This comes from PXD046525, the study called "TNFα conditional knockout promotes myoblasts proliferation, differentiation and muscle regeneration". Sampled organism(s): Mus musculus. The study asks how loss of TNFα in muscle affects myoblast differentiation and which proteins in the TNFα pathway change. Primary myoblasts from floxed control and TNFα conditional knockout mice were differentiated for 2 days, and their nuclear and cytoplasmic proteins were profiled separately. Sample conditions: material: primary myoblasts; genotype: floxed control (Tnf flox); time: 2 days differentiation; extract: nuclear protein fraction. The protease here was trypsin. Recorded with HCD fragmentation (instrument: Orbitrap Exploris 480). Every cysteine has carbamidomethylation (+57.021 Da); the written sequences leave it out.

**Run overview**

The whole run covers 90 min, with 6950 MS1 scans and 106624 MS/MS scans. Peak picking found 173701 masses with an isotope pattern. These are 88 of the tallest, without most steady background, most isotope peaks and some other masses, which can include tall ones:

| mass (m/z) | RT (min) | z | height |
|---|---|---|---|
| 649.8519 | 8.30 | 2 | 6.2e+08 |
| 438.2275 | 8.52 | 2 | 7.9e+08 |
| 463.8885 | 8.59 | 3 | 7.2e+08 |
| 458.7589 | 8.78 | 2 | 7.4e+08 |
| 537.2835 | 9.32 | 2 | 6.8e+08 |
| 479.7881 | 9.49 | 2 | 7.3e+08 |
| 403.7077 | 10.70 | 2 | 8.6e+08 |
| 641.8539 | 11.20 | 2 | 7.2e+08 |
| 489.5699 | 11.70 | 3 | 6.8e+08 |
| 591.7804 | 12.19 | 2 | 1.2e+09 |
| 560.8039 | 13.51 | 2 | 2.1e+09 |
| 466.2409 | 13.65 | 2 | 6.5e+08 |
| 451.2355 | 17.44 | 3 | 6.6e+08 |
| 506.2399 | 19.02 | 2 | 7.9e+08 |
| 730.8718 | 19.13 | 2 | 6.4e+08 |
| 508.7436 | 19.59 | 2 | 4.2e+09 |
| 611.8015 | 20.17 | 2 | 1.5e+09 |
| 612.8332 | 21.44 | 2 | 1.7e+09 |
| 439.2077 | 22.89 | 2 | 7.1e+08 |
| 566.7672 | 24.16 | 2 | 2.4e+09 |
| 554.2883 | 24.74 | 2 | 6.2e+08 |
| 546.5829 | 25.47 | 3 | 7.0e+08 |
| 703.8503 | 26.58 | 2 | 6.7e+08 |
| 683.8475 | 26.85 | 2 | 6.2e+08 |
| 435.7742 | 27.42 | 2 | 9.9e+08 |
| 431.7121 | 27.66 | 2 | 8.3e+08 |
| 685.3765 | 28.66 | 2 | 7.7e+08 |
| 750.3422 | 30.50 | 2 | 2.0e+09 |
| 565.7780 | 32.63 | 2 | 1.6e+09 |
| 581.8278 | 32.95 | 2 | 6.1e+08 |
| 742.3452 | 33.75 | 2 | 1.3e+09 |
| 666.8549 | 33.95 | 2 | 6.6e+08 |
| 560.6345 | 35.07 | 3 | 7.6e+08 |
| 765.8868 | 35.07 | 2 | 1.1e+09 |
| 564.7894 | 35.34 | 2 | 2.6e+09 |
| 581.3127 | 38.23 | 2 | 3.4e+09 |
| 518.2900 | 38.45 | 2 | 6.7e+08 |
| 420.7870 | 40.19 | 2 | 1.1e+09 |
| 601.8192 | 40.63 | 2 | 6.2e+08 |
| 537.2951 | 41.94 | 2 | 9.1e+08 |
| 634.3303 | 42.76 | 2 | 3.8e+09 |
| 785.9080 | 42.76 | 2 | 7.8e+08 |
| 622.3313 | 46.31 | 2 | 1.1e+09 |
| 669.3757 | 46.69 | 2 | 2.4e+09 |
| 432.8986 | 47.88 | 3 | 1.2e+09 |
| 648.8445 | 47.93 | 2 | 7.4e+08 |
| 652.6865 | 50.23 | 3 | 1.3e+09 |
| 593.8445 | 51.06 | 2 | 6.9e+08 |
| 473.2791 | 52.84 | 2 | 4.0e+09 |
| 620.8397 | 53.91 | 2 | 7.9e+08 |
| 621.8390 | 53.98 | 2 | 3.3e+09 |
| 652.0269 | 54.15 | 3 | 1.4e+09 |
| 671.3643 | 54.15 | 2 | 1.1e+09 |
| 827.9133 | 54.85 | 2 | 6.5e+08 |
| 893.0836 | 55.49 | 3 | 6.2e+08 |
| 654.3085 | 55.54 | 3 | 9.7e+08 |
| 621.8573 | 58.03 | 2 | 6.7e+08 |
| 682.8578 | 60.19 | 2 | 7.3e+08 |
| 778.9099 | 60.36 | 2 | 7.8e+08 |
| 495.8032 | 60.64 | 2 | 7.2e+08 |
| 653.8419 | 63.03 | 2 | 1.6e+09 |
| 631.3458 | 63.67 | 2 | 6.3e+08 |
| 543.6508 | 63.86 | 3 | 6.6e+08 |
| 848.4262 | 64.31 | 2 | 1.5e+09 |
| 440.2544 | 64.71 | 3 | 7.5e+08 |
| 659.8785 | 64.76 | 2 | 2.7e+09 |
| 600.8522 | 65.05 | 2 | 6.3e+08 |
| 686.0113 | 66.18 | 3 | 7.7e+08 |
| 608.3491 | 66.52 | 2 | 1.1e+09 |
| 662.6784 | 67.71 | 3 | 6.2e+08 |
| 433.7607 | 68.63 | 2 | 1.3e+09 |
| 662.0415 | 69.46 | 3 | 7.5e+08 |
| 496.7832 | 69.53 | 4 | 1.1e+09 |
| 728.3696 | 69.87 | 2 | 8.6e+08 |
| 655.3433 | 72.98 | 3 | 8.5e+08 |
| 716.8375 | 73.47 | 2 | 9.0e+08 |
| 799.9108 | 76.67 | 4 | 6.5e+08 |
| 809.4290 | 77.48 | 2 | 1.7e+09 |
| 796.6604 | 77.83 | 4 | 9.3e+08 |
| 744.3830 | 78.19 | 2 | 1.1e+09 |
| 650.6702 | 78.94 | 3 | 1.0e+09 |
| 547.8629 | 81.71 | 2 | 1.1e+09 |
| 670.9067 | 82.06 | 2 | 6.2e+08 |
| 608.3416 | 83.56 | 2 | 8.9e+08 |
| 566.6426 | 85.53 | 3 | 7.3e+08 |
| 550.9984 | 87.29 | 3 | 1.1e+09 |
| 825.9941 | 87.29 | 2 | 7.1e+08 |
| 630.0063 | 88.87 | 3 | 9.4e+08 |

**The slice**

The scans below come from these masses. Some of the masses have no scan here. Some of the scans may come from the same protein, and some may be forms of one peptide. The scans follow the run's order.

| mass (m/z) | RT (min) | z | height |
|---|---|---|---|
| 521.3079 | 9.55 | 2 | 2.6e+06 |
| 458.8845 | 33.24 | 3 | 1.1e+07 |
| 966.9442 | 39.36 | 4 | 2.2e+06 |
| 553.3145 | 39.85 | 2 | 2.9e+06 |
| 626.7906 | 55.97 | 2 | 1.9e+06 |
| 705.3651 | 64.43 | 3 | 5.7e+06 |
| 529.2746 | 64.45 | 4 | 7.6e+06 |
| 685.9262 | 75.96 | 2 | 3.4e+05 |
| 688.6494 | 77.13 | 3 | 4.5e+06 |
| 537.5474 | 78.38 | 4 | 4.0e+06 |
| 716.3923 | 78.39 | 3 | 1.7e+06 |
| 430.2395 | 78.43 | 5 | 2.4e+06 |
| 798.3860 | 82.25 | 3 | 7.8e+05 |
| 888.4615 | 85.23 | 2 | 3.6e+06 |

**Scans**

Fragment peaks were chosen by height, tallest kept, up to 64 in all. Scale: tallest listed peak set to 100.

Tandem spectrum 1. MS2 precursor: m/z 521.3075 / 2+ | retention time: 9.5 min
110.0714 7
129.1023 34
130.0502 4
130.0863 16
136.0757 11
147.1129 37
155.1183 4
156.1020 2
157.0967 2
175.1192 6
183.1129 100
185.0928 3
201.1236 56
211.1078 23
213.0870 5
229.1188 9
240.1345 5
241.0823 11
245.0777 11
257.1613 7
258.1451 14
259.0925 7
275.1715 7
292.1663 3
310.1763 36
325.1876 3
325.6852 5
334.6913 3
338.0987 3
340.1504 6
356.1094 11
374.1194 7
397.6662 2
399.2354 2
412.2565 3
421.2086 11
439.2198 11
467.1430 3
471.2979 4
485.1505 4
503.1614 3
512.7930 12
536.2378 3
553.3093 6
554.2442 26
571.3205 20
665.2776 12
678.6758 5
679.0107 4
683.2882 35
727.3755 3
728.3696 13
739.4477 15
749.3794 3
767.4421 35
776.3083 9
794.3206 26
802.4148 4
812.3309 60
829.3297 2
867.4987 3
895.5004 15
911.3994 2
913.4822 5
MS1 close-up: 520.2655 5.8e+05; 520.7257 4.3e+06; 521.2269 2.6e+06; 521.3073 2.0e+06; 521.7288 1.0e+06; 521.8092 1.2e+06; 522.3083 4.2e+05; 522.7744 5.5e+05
Candidate peptides:
1) RLEATPVQK, probability 0.99
From: MAP7 domain-containing protein 1 (Map7d1, A2AJI0)
Fragment matches: 147.1129 -> y1, 767.4421 -> b7, 129.1023 -> y1-H2O, 571.3205 -> b5, 130.0863 -> y1-NH3, 895.5004 -> b8, 739.4477 -> a7, 258.1451 -> y2-NH3, 512.7930 -> p-NH3(2+), 275.1715 -> y2, 257.1613 -> y2-H2O, 553.3093 -> b5-H2O, 325.6852 -> b6-H2O(2+), 471.2979 -> y4, 325.1876 -> PVQ internal, 867.4987 -> y8-H2O, 334.6913 -> b6(2+), 399.2354 -> b3
Probable co-eluting peptide: EVEEDEYK (2+, m/z 520.73): 229.1188 -> b2, 310.1763 -> y2, 439.2198 -> y3, 554.2442 -> y4, 683.2882 -> y5, 812.3309 -> y6, 911.3994 -> y7

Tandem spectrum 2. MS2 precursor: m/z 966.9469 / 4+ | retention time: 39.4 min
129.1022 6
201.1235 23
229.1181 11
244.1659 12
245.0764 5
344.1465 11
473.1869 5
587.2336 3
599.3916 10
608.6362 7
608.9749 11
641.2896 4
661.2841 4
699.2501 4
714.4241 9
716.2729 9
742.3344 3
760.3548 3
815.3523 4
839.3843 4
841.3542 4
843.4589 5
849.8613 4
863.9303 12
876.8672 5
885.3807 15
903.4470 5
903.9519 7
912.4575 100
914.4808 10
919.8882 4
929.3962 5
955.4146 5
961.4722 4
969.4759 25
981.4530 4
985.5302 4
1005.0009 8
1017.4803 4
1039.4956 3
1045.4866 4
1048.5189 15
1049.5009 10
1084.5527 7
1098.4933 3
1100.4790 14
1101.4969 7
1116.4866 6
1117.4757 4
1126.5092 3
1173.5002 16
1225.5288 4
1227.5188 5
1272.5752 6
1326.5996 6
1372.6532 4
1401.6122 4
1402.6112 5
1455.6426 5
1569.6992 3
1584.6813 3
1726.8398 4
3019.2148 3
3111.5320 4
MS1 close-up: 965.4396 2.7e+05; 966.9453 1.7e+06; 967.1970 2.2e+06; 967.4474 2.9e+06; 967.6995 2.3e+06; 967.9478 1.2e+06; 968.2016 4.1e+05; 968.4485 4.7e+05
Candidate peptides:
1) DLDENEVERPEEENASANPPSGIEEEAAEN[+0.9840]GVAKPK, probability 0.98
From: Pre-mRNA 3'-end-processing factor FIP1 (Fip1l1, Q9D824)
Fragment matches: 912.4575 -> y18(2+), 969.4759 -> y19(2+), 201.1235 -> a2, 1048.5189 -> y21(2+), 885.3807 -> b15(2+), 1100.4790 -> b9, 244.1659 -> y2, 863.9303 -> y17(2+), 608.9749 -> y18(3+)+i, 229.1181 -> b2, 344.1465 -> b3, 599.3916 -> y6, 914.4808 -> y9, 714.4241 -> y7, 716.2729 -> b6, 1005.0009 -> y20(2+), 903.9519 -> y18-NH3(2+), 608.6362 -> y18(3+), 129.1022 -> y1-H2O, 1326.5996 -> b11, 1455.6426 -> b12, 843.4589 -> y8, 903.4470 -> y18-H2O(2+), 955.4146 -> b17-H2O(2+), 473.1869 -> b4, 245.0764 -> DE internal, 876.8672 -> b15-NH3(2+), 1372.6532 -> y13, 1726.8398 -> y17, 815.3523 -> b7, 699.2501 -> b6-NH3, 919.8882 -> b16-H2O(2+), 841.3542 -> b14-NH3(2+), 1017.4803 -> y29(3+), 985.5302 -> y10, 849.8613 -> b14(2+), 1584.6813 -> b13, 587.2336 -> b5, 1039.4956 -> y21-H2O(2+)

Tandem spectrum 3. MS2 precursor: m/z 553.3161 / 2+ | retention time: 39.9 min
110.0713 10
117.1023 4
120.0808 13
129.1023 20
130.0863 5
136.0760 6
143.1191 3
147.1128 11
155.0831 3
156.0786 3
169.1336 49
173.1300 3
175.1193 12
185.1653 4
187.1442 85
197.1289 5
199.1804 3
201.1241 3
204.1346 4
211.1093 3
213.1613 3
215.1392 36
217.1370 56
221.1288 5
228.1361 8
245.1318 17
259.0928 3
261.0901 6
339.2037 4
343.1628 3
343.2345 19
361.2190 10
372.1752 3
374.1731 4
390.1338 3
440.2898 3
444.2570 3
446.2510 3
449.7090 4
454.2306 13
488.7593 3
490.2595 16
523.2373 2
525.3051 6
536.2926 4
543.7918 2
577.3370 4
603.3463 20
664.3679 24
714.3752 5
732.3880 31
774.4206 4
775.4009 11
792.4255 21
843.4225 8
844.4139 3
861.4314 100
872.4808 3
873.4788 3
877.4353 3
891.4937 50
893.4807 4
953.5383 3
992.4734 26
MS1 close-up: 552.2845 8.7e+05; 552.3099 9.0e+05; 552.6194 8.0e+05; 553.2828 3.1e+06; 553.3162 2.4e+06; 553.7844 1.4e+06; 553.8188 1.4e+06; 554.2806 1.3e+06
Candidate peptides:
1) TIVQSSFPVK, probability 0.99
From: Integrator complex subunit 8 (Ints8, Q80V86)
Fragment matches: 187.1442 -> a2, 891.4937 -> y8, 215.1392 -> b2, 664.3679 -> y6, 792.4255 -> y7, 129.1023 -> y1-H2O, 343.2345 -> y3, 120.0808 -> imm(F), 775.4009 -> y7-NH3, 147.1128 -> y1, 843.4225 -> b8-NH3, 130.0863 -> y1-NH3, 197.1289 -> b2-H2O, 774.4206 -> y7-H2O, 577.3370 -> y5, 446.2510 -> y8(2+), 873.4788 -> y8-H2O

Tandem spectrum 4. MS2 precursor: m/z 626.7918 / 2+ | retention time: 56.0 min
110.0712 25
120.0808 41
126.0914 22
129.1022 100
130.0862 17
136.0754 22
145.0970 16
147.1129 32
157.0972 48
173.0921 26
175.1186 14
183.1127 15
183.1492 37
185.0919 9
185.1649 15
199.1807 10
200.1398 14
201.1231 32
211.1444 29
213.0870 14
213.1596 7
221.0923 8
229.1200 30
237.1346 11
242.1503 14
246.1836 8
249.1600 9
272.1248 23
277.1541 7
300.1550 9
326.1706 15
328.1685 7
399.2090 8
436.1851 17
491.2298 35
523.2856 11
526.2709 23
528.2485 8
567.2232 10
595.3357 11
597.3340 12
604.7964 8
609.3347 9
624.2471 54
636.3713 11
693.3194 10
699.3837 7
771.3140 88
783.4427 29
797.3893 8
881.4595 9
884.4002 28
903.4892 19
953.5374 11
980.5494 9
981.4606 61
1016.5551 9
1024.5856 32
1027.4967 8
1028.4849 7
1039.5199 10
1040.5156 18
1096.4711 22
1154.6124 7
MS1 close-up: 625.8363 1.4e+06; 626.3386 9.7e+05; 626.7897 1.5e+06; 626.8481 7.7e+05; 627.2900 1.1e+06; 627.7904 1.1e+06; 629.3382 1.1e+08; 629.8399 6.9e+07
Candidate peptides:
1) GVDPLFGMCEK, probability 0.99
From: Integrator complex subunit 4 (Ints4, Q8CIM8)
Fragment matches: 129.1022 -> a2, 771.3140 -> y6, 981.4606 -> y8, 624.2471 -> y5, 157.0972 -> b2, 120.0808 -> imm(F), 183.1492 -> PL-CO internal, 491.2298 -> y8(2+), 147.1129 -> y1, 211.1444 -> PL internal, 884.4002 -> y7, 272.1248 -> b3, 1096.4711 -> y9, 130.0862 -> y1-NH3, 436.1851 -> y3, 326.1706 -> DPL internal, 213.0870 -> DP internal, 567.2232 -> y4, 185.0919 -> DP-CO internal

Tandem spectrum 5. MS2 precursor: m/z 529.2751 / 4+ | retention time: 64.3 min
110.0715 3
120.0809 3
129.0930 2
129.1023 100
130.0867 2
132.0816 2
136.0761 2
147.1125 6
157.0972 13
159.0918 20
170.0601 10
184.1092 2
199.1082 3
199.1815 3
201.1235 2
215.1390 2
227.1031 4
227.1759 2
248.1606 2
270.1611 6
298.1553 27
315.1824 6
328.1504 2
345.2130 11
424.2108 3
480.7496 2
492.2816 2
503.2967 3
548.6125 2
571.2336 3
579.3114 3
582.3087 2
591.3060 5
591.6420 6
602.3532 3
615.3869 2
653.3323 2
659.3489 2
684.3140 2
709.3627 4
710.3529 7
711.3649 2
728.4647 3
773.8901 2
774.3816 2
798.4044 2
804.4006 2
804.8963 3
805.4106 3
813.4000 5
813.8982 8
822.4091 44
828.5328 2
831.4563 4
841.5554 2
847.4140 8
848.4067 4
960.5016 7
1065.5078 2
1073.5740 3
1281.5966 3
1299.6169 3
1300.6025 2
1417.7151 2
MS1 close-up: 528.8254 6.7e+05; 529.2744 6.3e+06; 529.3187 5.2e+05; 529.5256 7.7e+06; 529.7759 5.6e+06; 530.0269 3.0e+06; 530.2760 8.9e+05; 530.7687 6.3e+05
Candidate peptides:
1) GVWKPETNEILHMSFPTK, probability 0.99
From: Trimeric intracellular cation channel type A (Tmem38a, Q3TMP8)
Fragment matches: 129.1023 -> a2, 822.4091 -> y14(2+), 159.0918 -> imm(W), 157.0972 -> b2, 345.2130 -> y3, 813.8982 -> y14-NH3(2+), 847.4140 -> y7, 710.3529 -> y6, 960.5016 -> y8, 315.1824 -> a3, 147.1125 -> y1, 591.6420 -> y15(3+)+i, 813.4000 -> y14-H2O(2+), 591.3060 -> y15(3+), 709.3627 -> y12(2+), 227.1031 -> PE internal, 579.3114 -> y5, 120.0809 -> imm(F), 199.1082 -> PT internal, 199.1815 -> IL-CO internal, 571.2336 -> PETNE internal, 424.2108 -> y7(2+), 1073.5740 -> y9, 110.0715 -> imm(H), 653.3323 -> y16(3+), 492.2816 -> y4, 1417.7151 -> y12, 248.1606 -> y2, 548.6125 -> y14(3+), 130.0867 -> y1-NH3, 773.8901 -> y13(2+), 328.1504 -> PET internal, 227.1759 -> IL internal, 480.7496 -> y8(2+)

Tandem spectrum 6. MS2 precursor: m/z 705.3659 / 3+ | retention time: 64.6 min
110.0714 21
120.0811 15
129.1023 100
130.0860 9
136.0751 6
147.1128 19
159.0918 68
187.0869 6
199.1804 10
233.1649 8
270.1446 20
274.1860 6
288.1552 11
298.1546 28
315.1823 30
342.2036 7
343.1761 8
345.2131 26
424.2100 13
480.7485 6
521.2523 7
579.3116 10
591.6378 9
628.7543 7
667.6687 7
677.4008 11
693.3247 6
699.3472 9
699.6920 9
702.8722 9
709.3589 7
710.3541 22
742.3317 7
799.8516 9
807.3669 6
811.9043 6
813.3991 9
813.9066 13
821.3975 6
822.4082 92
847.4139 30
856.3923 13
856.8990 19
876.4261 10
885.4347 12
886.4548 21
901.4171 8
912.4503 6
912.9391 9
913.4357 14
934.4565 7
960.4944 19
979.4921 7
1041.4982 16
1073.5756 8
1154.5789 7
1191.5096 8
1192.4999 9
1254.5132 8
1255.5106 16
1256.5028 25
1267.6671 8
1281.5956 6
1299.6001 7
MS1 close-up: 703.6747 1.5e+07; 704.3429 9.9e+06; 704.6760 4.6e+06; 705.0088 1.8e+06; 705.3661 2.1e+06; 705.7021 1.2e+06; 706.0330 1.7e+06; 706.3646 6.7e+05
Same neutral mass as scan 5, in a different charge state and at about the same time. The peaks in common include that scan's y6, y7, y7(2+), y8, y8(2+), y9, y12(2+) and y14(2+).
Candidate peptides:
1) GVWKPETNEILHMSFPTK, probability 0.99
From: Trimeric intracellular cation channel type A (Tmem38a, Q3TMP8)
Fragment matches: 129.1023 -> a2, 822.4082 -> y14(2+), 159.0918 -> imm(W), 315.1823 -> a3, 847.4139 -> y7, 345.2131 -> y3, 710.3541 -> y6, 110.0714 -> imm(H), 886.4548 -> y15(2+), 960.4944 -> y8, 147.1128 -> y1, 1041.4982 -> b9, 120.0811 -> imm(F), 813.9066 -> y14-H2O(2+)+i, 424.2100 -> y7(2+), 885.4347 -> b15(2+), 579.3116 -> y5, 876.4261 -> b15-H2O(2+), 813.3991 -> y14-H2O(2+), 130.0860 -> y1-NH3, 699.6920 -> p-NH3(3+), 702.8722 -> b12(2+), 343.1761 -> b3, 1073.5756 -> y9, 1267.6671 -> b11, 709.3589 -> y12(2+), 521.2523 -> b9(2+), 1154.5789 -> b10, 979.4921 -> y16(2+), 912.4503 -> b8, 480.7485 -> y8(2+), 693.3247 -> y6-NH3, 811.9043 -> b14(2+)

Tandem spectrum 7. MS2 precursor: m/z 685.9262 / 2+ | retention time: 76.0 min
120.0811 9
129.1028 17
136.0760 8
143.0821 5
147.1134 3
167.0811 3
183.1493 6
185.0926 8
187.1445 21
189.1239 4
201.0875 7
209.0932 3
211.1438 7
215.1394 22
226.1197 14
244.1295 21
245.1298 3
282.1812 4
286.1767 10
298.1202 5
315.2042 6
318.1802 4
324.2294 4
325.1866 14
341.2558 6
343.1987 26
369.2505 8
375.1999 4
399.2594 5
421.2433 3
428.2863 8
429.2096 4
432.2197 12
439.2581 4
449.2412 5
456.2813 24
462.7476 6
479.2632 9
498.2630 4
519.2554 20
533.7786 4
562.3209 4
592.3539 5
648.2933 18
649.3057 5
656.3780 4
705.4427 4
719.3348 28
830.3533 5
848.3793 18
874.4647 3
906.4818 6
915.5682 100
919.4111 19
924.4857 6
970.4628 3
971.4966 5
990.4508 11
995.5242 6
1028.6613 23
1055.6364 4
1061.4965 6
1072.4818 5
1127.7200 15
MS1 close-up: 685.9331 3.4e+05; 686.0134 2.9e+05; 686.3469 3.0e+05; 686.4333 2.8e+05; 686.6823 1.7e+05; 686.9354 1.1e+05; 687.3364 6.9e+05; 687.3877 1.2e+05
Candidate peptides:
1) DKVIPLIIQGFK, probability 0.99
From: Selenide, water dikinase 1 (Sephs1, Q8BH69)
Fragment matches: 915.5682 -> y8, 343.1987 -> b3, 456.2813 -> b4, 1028.6613 -> y9, 244.1295 -> b2, 129.1028 -> y1-H2O, 1127.7200 -> y10, 325.1866 -> b3-H2O, 226.1197 -> b2-H2O, 120.0811 -> imm(F), 479.2632 -> y4, 428.2863 -> a4, 211.1438 -> IP internal, 315.2042 -> a3, 341.2558 -> KVI internal, 183.1493 -> IP-CO internal, 592.3539 -> y5, 324.2294 -> IPL internal, 439.2581 -> b4-NH3, 705.4427 -> y6, 147.1134 -> y1
Probable co-eluting peptide: TLAYLFSGAAAAAEAESGGGGGK (3+, m/z 686.01): 215.1394 -> b2, 286.1767 -> b3, 318.1802 -> y4, 375.1999 -> y5, 432.2197 -> y6, 449.2412 -> b4, 519.2554 -> y7, 648.2933 -> y8, 719.3348 -> y9, 848.3793 -> y10, 919.4111 -> y11, 924.4857 -> b9, 990.4508 -> y12, 995.5242 -> b10, 1061.4965 -> y13

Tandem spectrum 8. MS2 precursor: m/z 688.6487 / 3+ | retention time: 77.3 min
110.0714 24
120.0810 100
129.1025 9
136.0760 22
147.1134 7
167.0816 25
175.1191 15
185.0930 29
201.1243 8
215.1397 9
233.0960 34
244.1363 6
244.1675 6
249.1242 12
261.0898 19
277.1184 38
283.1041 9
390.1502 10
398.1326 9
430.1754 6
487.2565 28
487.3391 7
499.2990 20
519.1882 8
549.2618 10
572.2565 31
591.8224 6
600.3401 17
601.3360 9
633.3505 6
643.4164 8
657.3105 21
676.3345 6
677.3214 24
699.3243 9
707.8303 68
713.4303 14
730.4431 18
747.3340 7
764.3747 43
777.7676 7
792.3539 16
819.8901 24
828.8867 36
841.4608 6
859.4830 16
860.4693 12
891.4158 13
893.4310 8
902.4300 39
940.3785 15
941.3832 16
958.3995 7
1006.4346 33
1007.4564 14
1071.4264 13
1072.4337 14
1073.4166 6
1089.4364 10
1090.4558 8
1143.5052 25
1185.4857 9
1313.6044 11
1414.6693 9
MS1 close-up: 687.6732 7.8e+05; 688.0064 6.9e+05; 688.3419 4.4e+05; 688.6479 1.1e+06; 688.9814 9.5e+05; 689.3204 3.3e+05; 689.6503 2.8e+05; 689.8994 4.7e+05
Candidate peptides:
1) EMFEITGLHDVDQGWMR, probability 0.99
From: Chitinase domain-containing protein 1 (Chid1, Q922Q9)
Fragment matches: 120.0810 -> imm(F), 707.8303 -> y12(2+), 764.3747 -> y13(2+), 902.4300 -> y15(2+), 277.1184 -> FE internal, 828.8867 -> y14(2+), 233.0960 -> a2, 1006.4346 -> y8, 572.2565 -> y9(2+), 1143.5052 -> y9, 677.3214 -> y5, 110.0714 -> imm(H), 819.8901 -> y14-H2O(2+), 657.3105 -> y11(2+), 261.0898 -> b2, 792.3539 -> y6, 175.1191 -> y1, 891.4158 -> y7, 249.1242 -> FE-CO internal, 1313.6044 -> y11, 549.2618 -> y4, 390.1502 -> b3-H2O, 215.1397 -> IT internal, 1414.6693 -> y12, 699.3243 -> y12-NH3(2+), 519.1882 -> b4-H2O, 893.4310 -> y15-H2O(2+)

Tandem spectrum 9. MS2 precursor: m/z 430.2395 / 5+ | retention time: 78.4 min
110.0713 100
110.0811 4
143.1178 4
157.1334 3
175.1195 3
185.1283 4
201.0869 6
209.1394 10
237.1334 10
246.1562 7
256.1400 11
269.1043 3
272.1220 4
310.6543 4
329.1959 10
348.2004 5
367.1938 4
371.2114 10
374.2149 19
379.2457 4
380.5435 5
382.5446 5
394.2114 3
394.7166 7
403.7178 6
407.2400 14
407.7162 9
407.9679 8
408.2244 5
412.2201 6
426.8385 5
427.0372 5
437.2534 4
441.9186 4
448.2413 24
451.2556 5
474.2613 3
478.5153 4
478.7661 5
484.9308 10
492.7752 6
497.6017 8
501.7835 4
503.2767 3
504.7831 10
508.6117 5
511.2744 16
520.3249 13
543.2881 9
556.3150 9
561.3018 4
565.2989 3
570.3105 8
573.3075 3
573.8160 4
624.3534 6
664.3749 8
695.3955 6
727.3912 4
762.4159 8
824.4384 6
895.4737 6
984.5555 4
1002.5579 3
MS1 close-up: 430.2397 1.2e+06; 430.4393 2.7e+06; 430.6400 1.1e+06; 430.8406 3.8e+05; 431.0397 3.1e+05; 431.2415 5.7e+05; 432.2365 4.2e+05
Candidate peptides:
1) HVGLIHMLTHLAEALHQAR, probability 0.99
From: Chitinase domain-containing protein 1 (Chid1, Q922Q9)
Fragment matches: 110.0713 -> imm(H), 448.2413 -> y8(2+), 374.2149 -> y3, 511.2744 -> y4, 407.2400 -> b4, 520.3249 -> b5, 256.1400 -> y4(2+), 329.1959 -> b6(2+), 484.9308 -> b13(3+), 504.7831 -> y9(2+), 209.1394 -> a2, 237.1334 -> b2, 543.2881 -> y14(3+), 497.6017 -> y13(3+), 570.3105 -> b10(2+), 762.4159 -> b14(2+), 246.1562 -> y2, 394.7166 -> b7(2+), 895.4737 -> y8, 201.0869 -> AE internal, 824.4384 -> y7, 695.3955 -> y6, 403.7178 -> y7-H2O(2+), 492.7752 -> b9-H2O(2+), 624.3534 -> y5, 508.6117 -> b14(3+), 382.5446 -> y10(3+), 380.5435 -> b10(3+), 348.2004 -> y6(2+), 427.0372 -> p-NH3(5+)+i, 426.8385 -> p-NH3(5+), 451.2556 -> b8(2+), 501.7835 -> b9(2+), 272.1220 -> AEA internal, 441.9186 -> b12(3+), 379.2457 -> a4, 561.3018 -> b10-H2O(2+), 185.1283 -> LA internal, 573.3075 -> y10(2+), 175.1195 -> y1, 1002.5579 -> b9, 269.1043 -> HM internal, 157.1334 -> LA-CO internal

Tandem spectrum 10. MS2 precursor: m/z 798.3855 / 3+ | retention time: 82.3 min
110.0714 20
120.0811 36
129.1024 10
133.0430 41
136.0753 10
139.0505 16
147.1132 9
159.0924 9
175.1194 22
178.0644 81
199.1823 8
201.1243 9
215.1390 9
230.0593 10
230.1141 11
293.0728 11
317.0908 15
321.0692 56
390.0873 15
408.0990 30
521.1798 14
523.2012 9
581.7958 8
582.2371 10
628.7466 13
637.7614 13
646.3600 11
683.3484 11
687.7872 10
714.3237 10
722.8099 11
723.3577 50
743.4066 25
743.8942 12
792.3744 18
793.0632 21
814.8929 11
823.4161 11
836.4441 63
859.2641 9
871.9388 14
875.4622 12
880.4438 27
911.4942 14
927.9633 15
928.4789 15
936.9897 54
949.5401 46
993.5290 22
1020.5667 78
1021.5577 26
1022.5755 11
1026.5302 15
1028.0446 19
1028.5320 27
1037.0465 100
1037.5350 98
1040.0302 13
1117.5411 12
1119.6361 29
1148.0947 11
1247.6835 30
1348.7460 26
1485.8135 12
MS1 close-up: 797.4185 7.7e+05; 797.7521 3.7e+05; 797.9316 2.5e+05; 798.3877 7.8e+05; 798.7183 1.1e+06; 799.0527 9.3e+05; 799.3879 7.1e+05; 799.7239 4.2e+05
Candidate peptides:
1) CCSLLNCHTQVAILCQFLR, probability 0.99
From: Integrator complex subunit 8 (Ints8, Q80V86)
Fragment matches: 1037.0465 -> y17(2+), 1020.5667 -> y8, 836.4441 -> y6, 321.0692 -> b2, 936.9897 -> y15(2+), 723.3577 -> y5, 949.5401 -> y7, 133.0430 -> a1, 120.0811 -> imm(F), 1247.6835 -> y10, 408.0990 -> b3, 1119.6361 -> y9, 880.4438 -> y14(2+), 1028.5320 -> y17-NH3(2+), 1348.7460 -> y11, 743.4066 -> y12(2+), 175.1194 -> y1, 993.5290 -> y16(2+), 110.0714 -> imm(H), 1028.0446 -> y17-H2O(2+), 792.3744 -> p-H2O(3+), 927.9633 -> y15-H2O(2+), 390.0873 -> b3-H2O, 928.4789 -> y15-NH3(2+), 521.1798 -> b4, 871.9388 -> y14-NH3(2+), 628.7466 -> b10-H2O(2+), 637.7614 -> b10(2+), 1485.8135 -> y12, 823.4161 -> y13(2+), 722.8099 -> b12(2+), 293.0728 -> a2, 814.8929 -> y13-NH3(2+), 230.1141 -> TQ internal, 523.2012 -> b8(2+), 201.1243 -> SL internal

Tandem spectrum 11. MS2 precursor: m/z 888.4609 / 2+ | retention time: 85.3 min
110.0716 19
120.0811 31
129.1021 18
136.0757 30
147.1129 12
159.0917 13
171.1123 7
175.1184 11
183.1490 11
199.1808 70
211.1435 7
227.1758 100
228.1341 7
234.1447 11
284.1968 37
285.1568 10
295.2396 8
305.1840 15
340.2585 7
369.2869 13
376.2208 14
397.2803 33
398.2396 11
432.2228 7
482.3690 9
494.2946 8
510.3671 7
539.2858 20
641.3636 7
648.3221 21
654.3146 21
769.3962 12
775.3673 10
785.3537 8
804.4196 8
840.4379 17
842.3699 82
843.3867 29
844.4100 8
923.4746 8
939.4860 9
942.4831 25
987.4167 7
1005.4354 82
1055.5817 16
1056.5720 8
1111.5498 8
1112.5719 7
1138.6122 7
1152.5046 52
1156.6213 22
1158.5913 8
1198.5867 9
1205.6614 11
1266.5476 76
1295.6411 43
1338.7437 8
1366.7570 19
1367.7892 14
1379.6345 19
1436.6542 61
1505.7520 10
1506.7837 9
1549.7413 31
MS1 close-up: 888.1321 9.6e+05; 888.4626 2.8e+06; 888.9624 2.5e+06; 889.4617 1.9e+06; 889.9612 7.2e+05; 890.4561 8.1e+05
Candidate peptides:
1) ILLGLNFYGMDYAASK, probability 0.99
From: Chitinase domain-containing protein 1 (Chid1, Q922Q9)
Fragment matches: 227.1758 -> b2, 1005.4354 -> y9, 842.3699 -> y8, 1266.5476 -> y11, 199.1808 -> a2, 1436.6542 -> y13, 1152.5046 -> y10, 284.1968 -> LLG internal, 397.2803 -> b4, 120.0811 -> imm(F), 1549.7413 -> y14, 136.0757 -> imm(Y), 654.3146 -> y6, 539.2858 -> y5, 1379.6345 -> y12, 129.1021 -> y1-H2O, 305.1840 -> y3, 376.2208 -> y4, 369.2869 -> a4, 147.1129 -> y1, 234.1447 -> y2, 398.2396 -> LGLN internal, 775.3673 -> y14(2+), 285.1568 -> GLN internal, 482.3690 -> a5, 785.3537 -> y7, 987.4167 -> y9-H2O, 228.1341 -> LN internal, 432.2228 -> GLNF internal, 340.2585 -> b3, 510.3671 -> b5, 171.1123 -> LG internal

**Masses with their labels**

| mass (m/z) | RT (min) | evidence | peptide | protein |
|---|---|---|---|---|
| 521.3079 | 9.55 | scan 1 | RLEATPVQK | Map7d1 |
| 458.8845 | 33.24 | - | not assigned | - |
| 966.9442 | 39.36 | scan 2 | DLDENEVERPEEENASANPPSGIEEEAAEN[+0.9840]GVAKPK | Fip1l1 |
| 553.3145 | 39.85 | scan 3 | TIVQSSFPVK | Ints8 |
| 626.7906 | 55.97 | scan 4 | GVDPLFGMCEK | Ints4 |
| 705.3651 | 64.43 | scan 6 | GVWKPETNEILHMSFPTK | Tmem38a |
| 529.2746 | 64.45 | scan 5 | GVWKPETNEILHMSFPTK | Tmem38a |
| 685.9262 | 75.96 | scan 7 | DKVIPLIIQGFK | Sephs1 |
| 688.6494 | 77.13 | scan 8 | EMFEITGLHDVDQGWMR | Chid1 |
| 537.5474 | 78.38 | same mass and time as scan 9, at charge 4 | HVGLIHMLTHLAEALHQAR | Chid1 |
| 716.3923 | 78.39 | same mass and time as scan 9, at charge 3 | HVGLIHMLTHLAEALHQAR | Chid1 |
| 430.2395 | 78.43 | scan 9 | HVGLIHMLTHLAEALHQAR | Chid1 |
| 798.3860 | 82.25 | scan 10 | CCSLLNCHTQVAILCQFLR | Ints8 |
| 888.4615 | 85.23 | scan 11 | ILLGLNFYGMDYAASK | Chid1 |

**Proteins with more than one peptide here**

- Scans 3 and 10: 2 peptides of Integrator complex subunit 8 (Ints8, Q80V86). These scans cover residues 153-162 and 887-905 of its 995 residues.
- Scans 8, 9 and 11: 3 peptides of Chitinase domain-containing protein 1 (Chid1, Q922Q9). These scans cover residues 119-135, 202-220 and 295-310 of its 393 residues.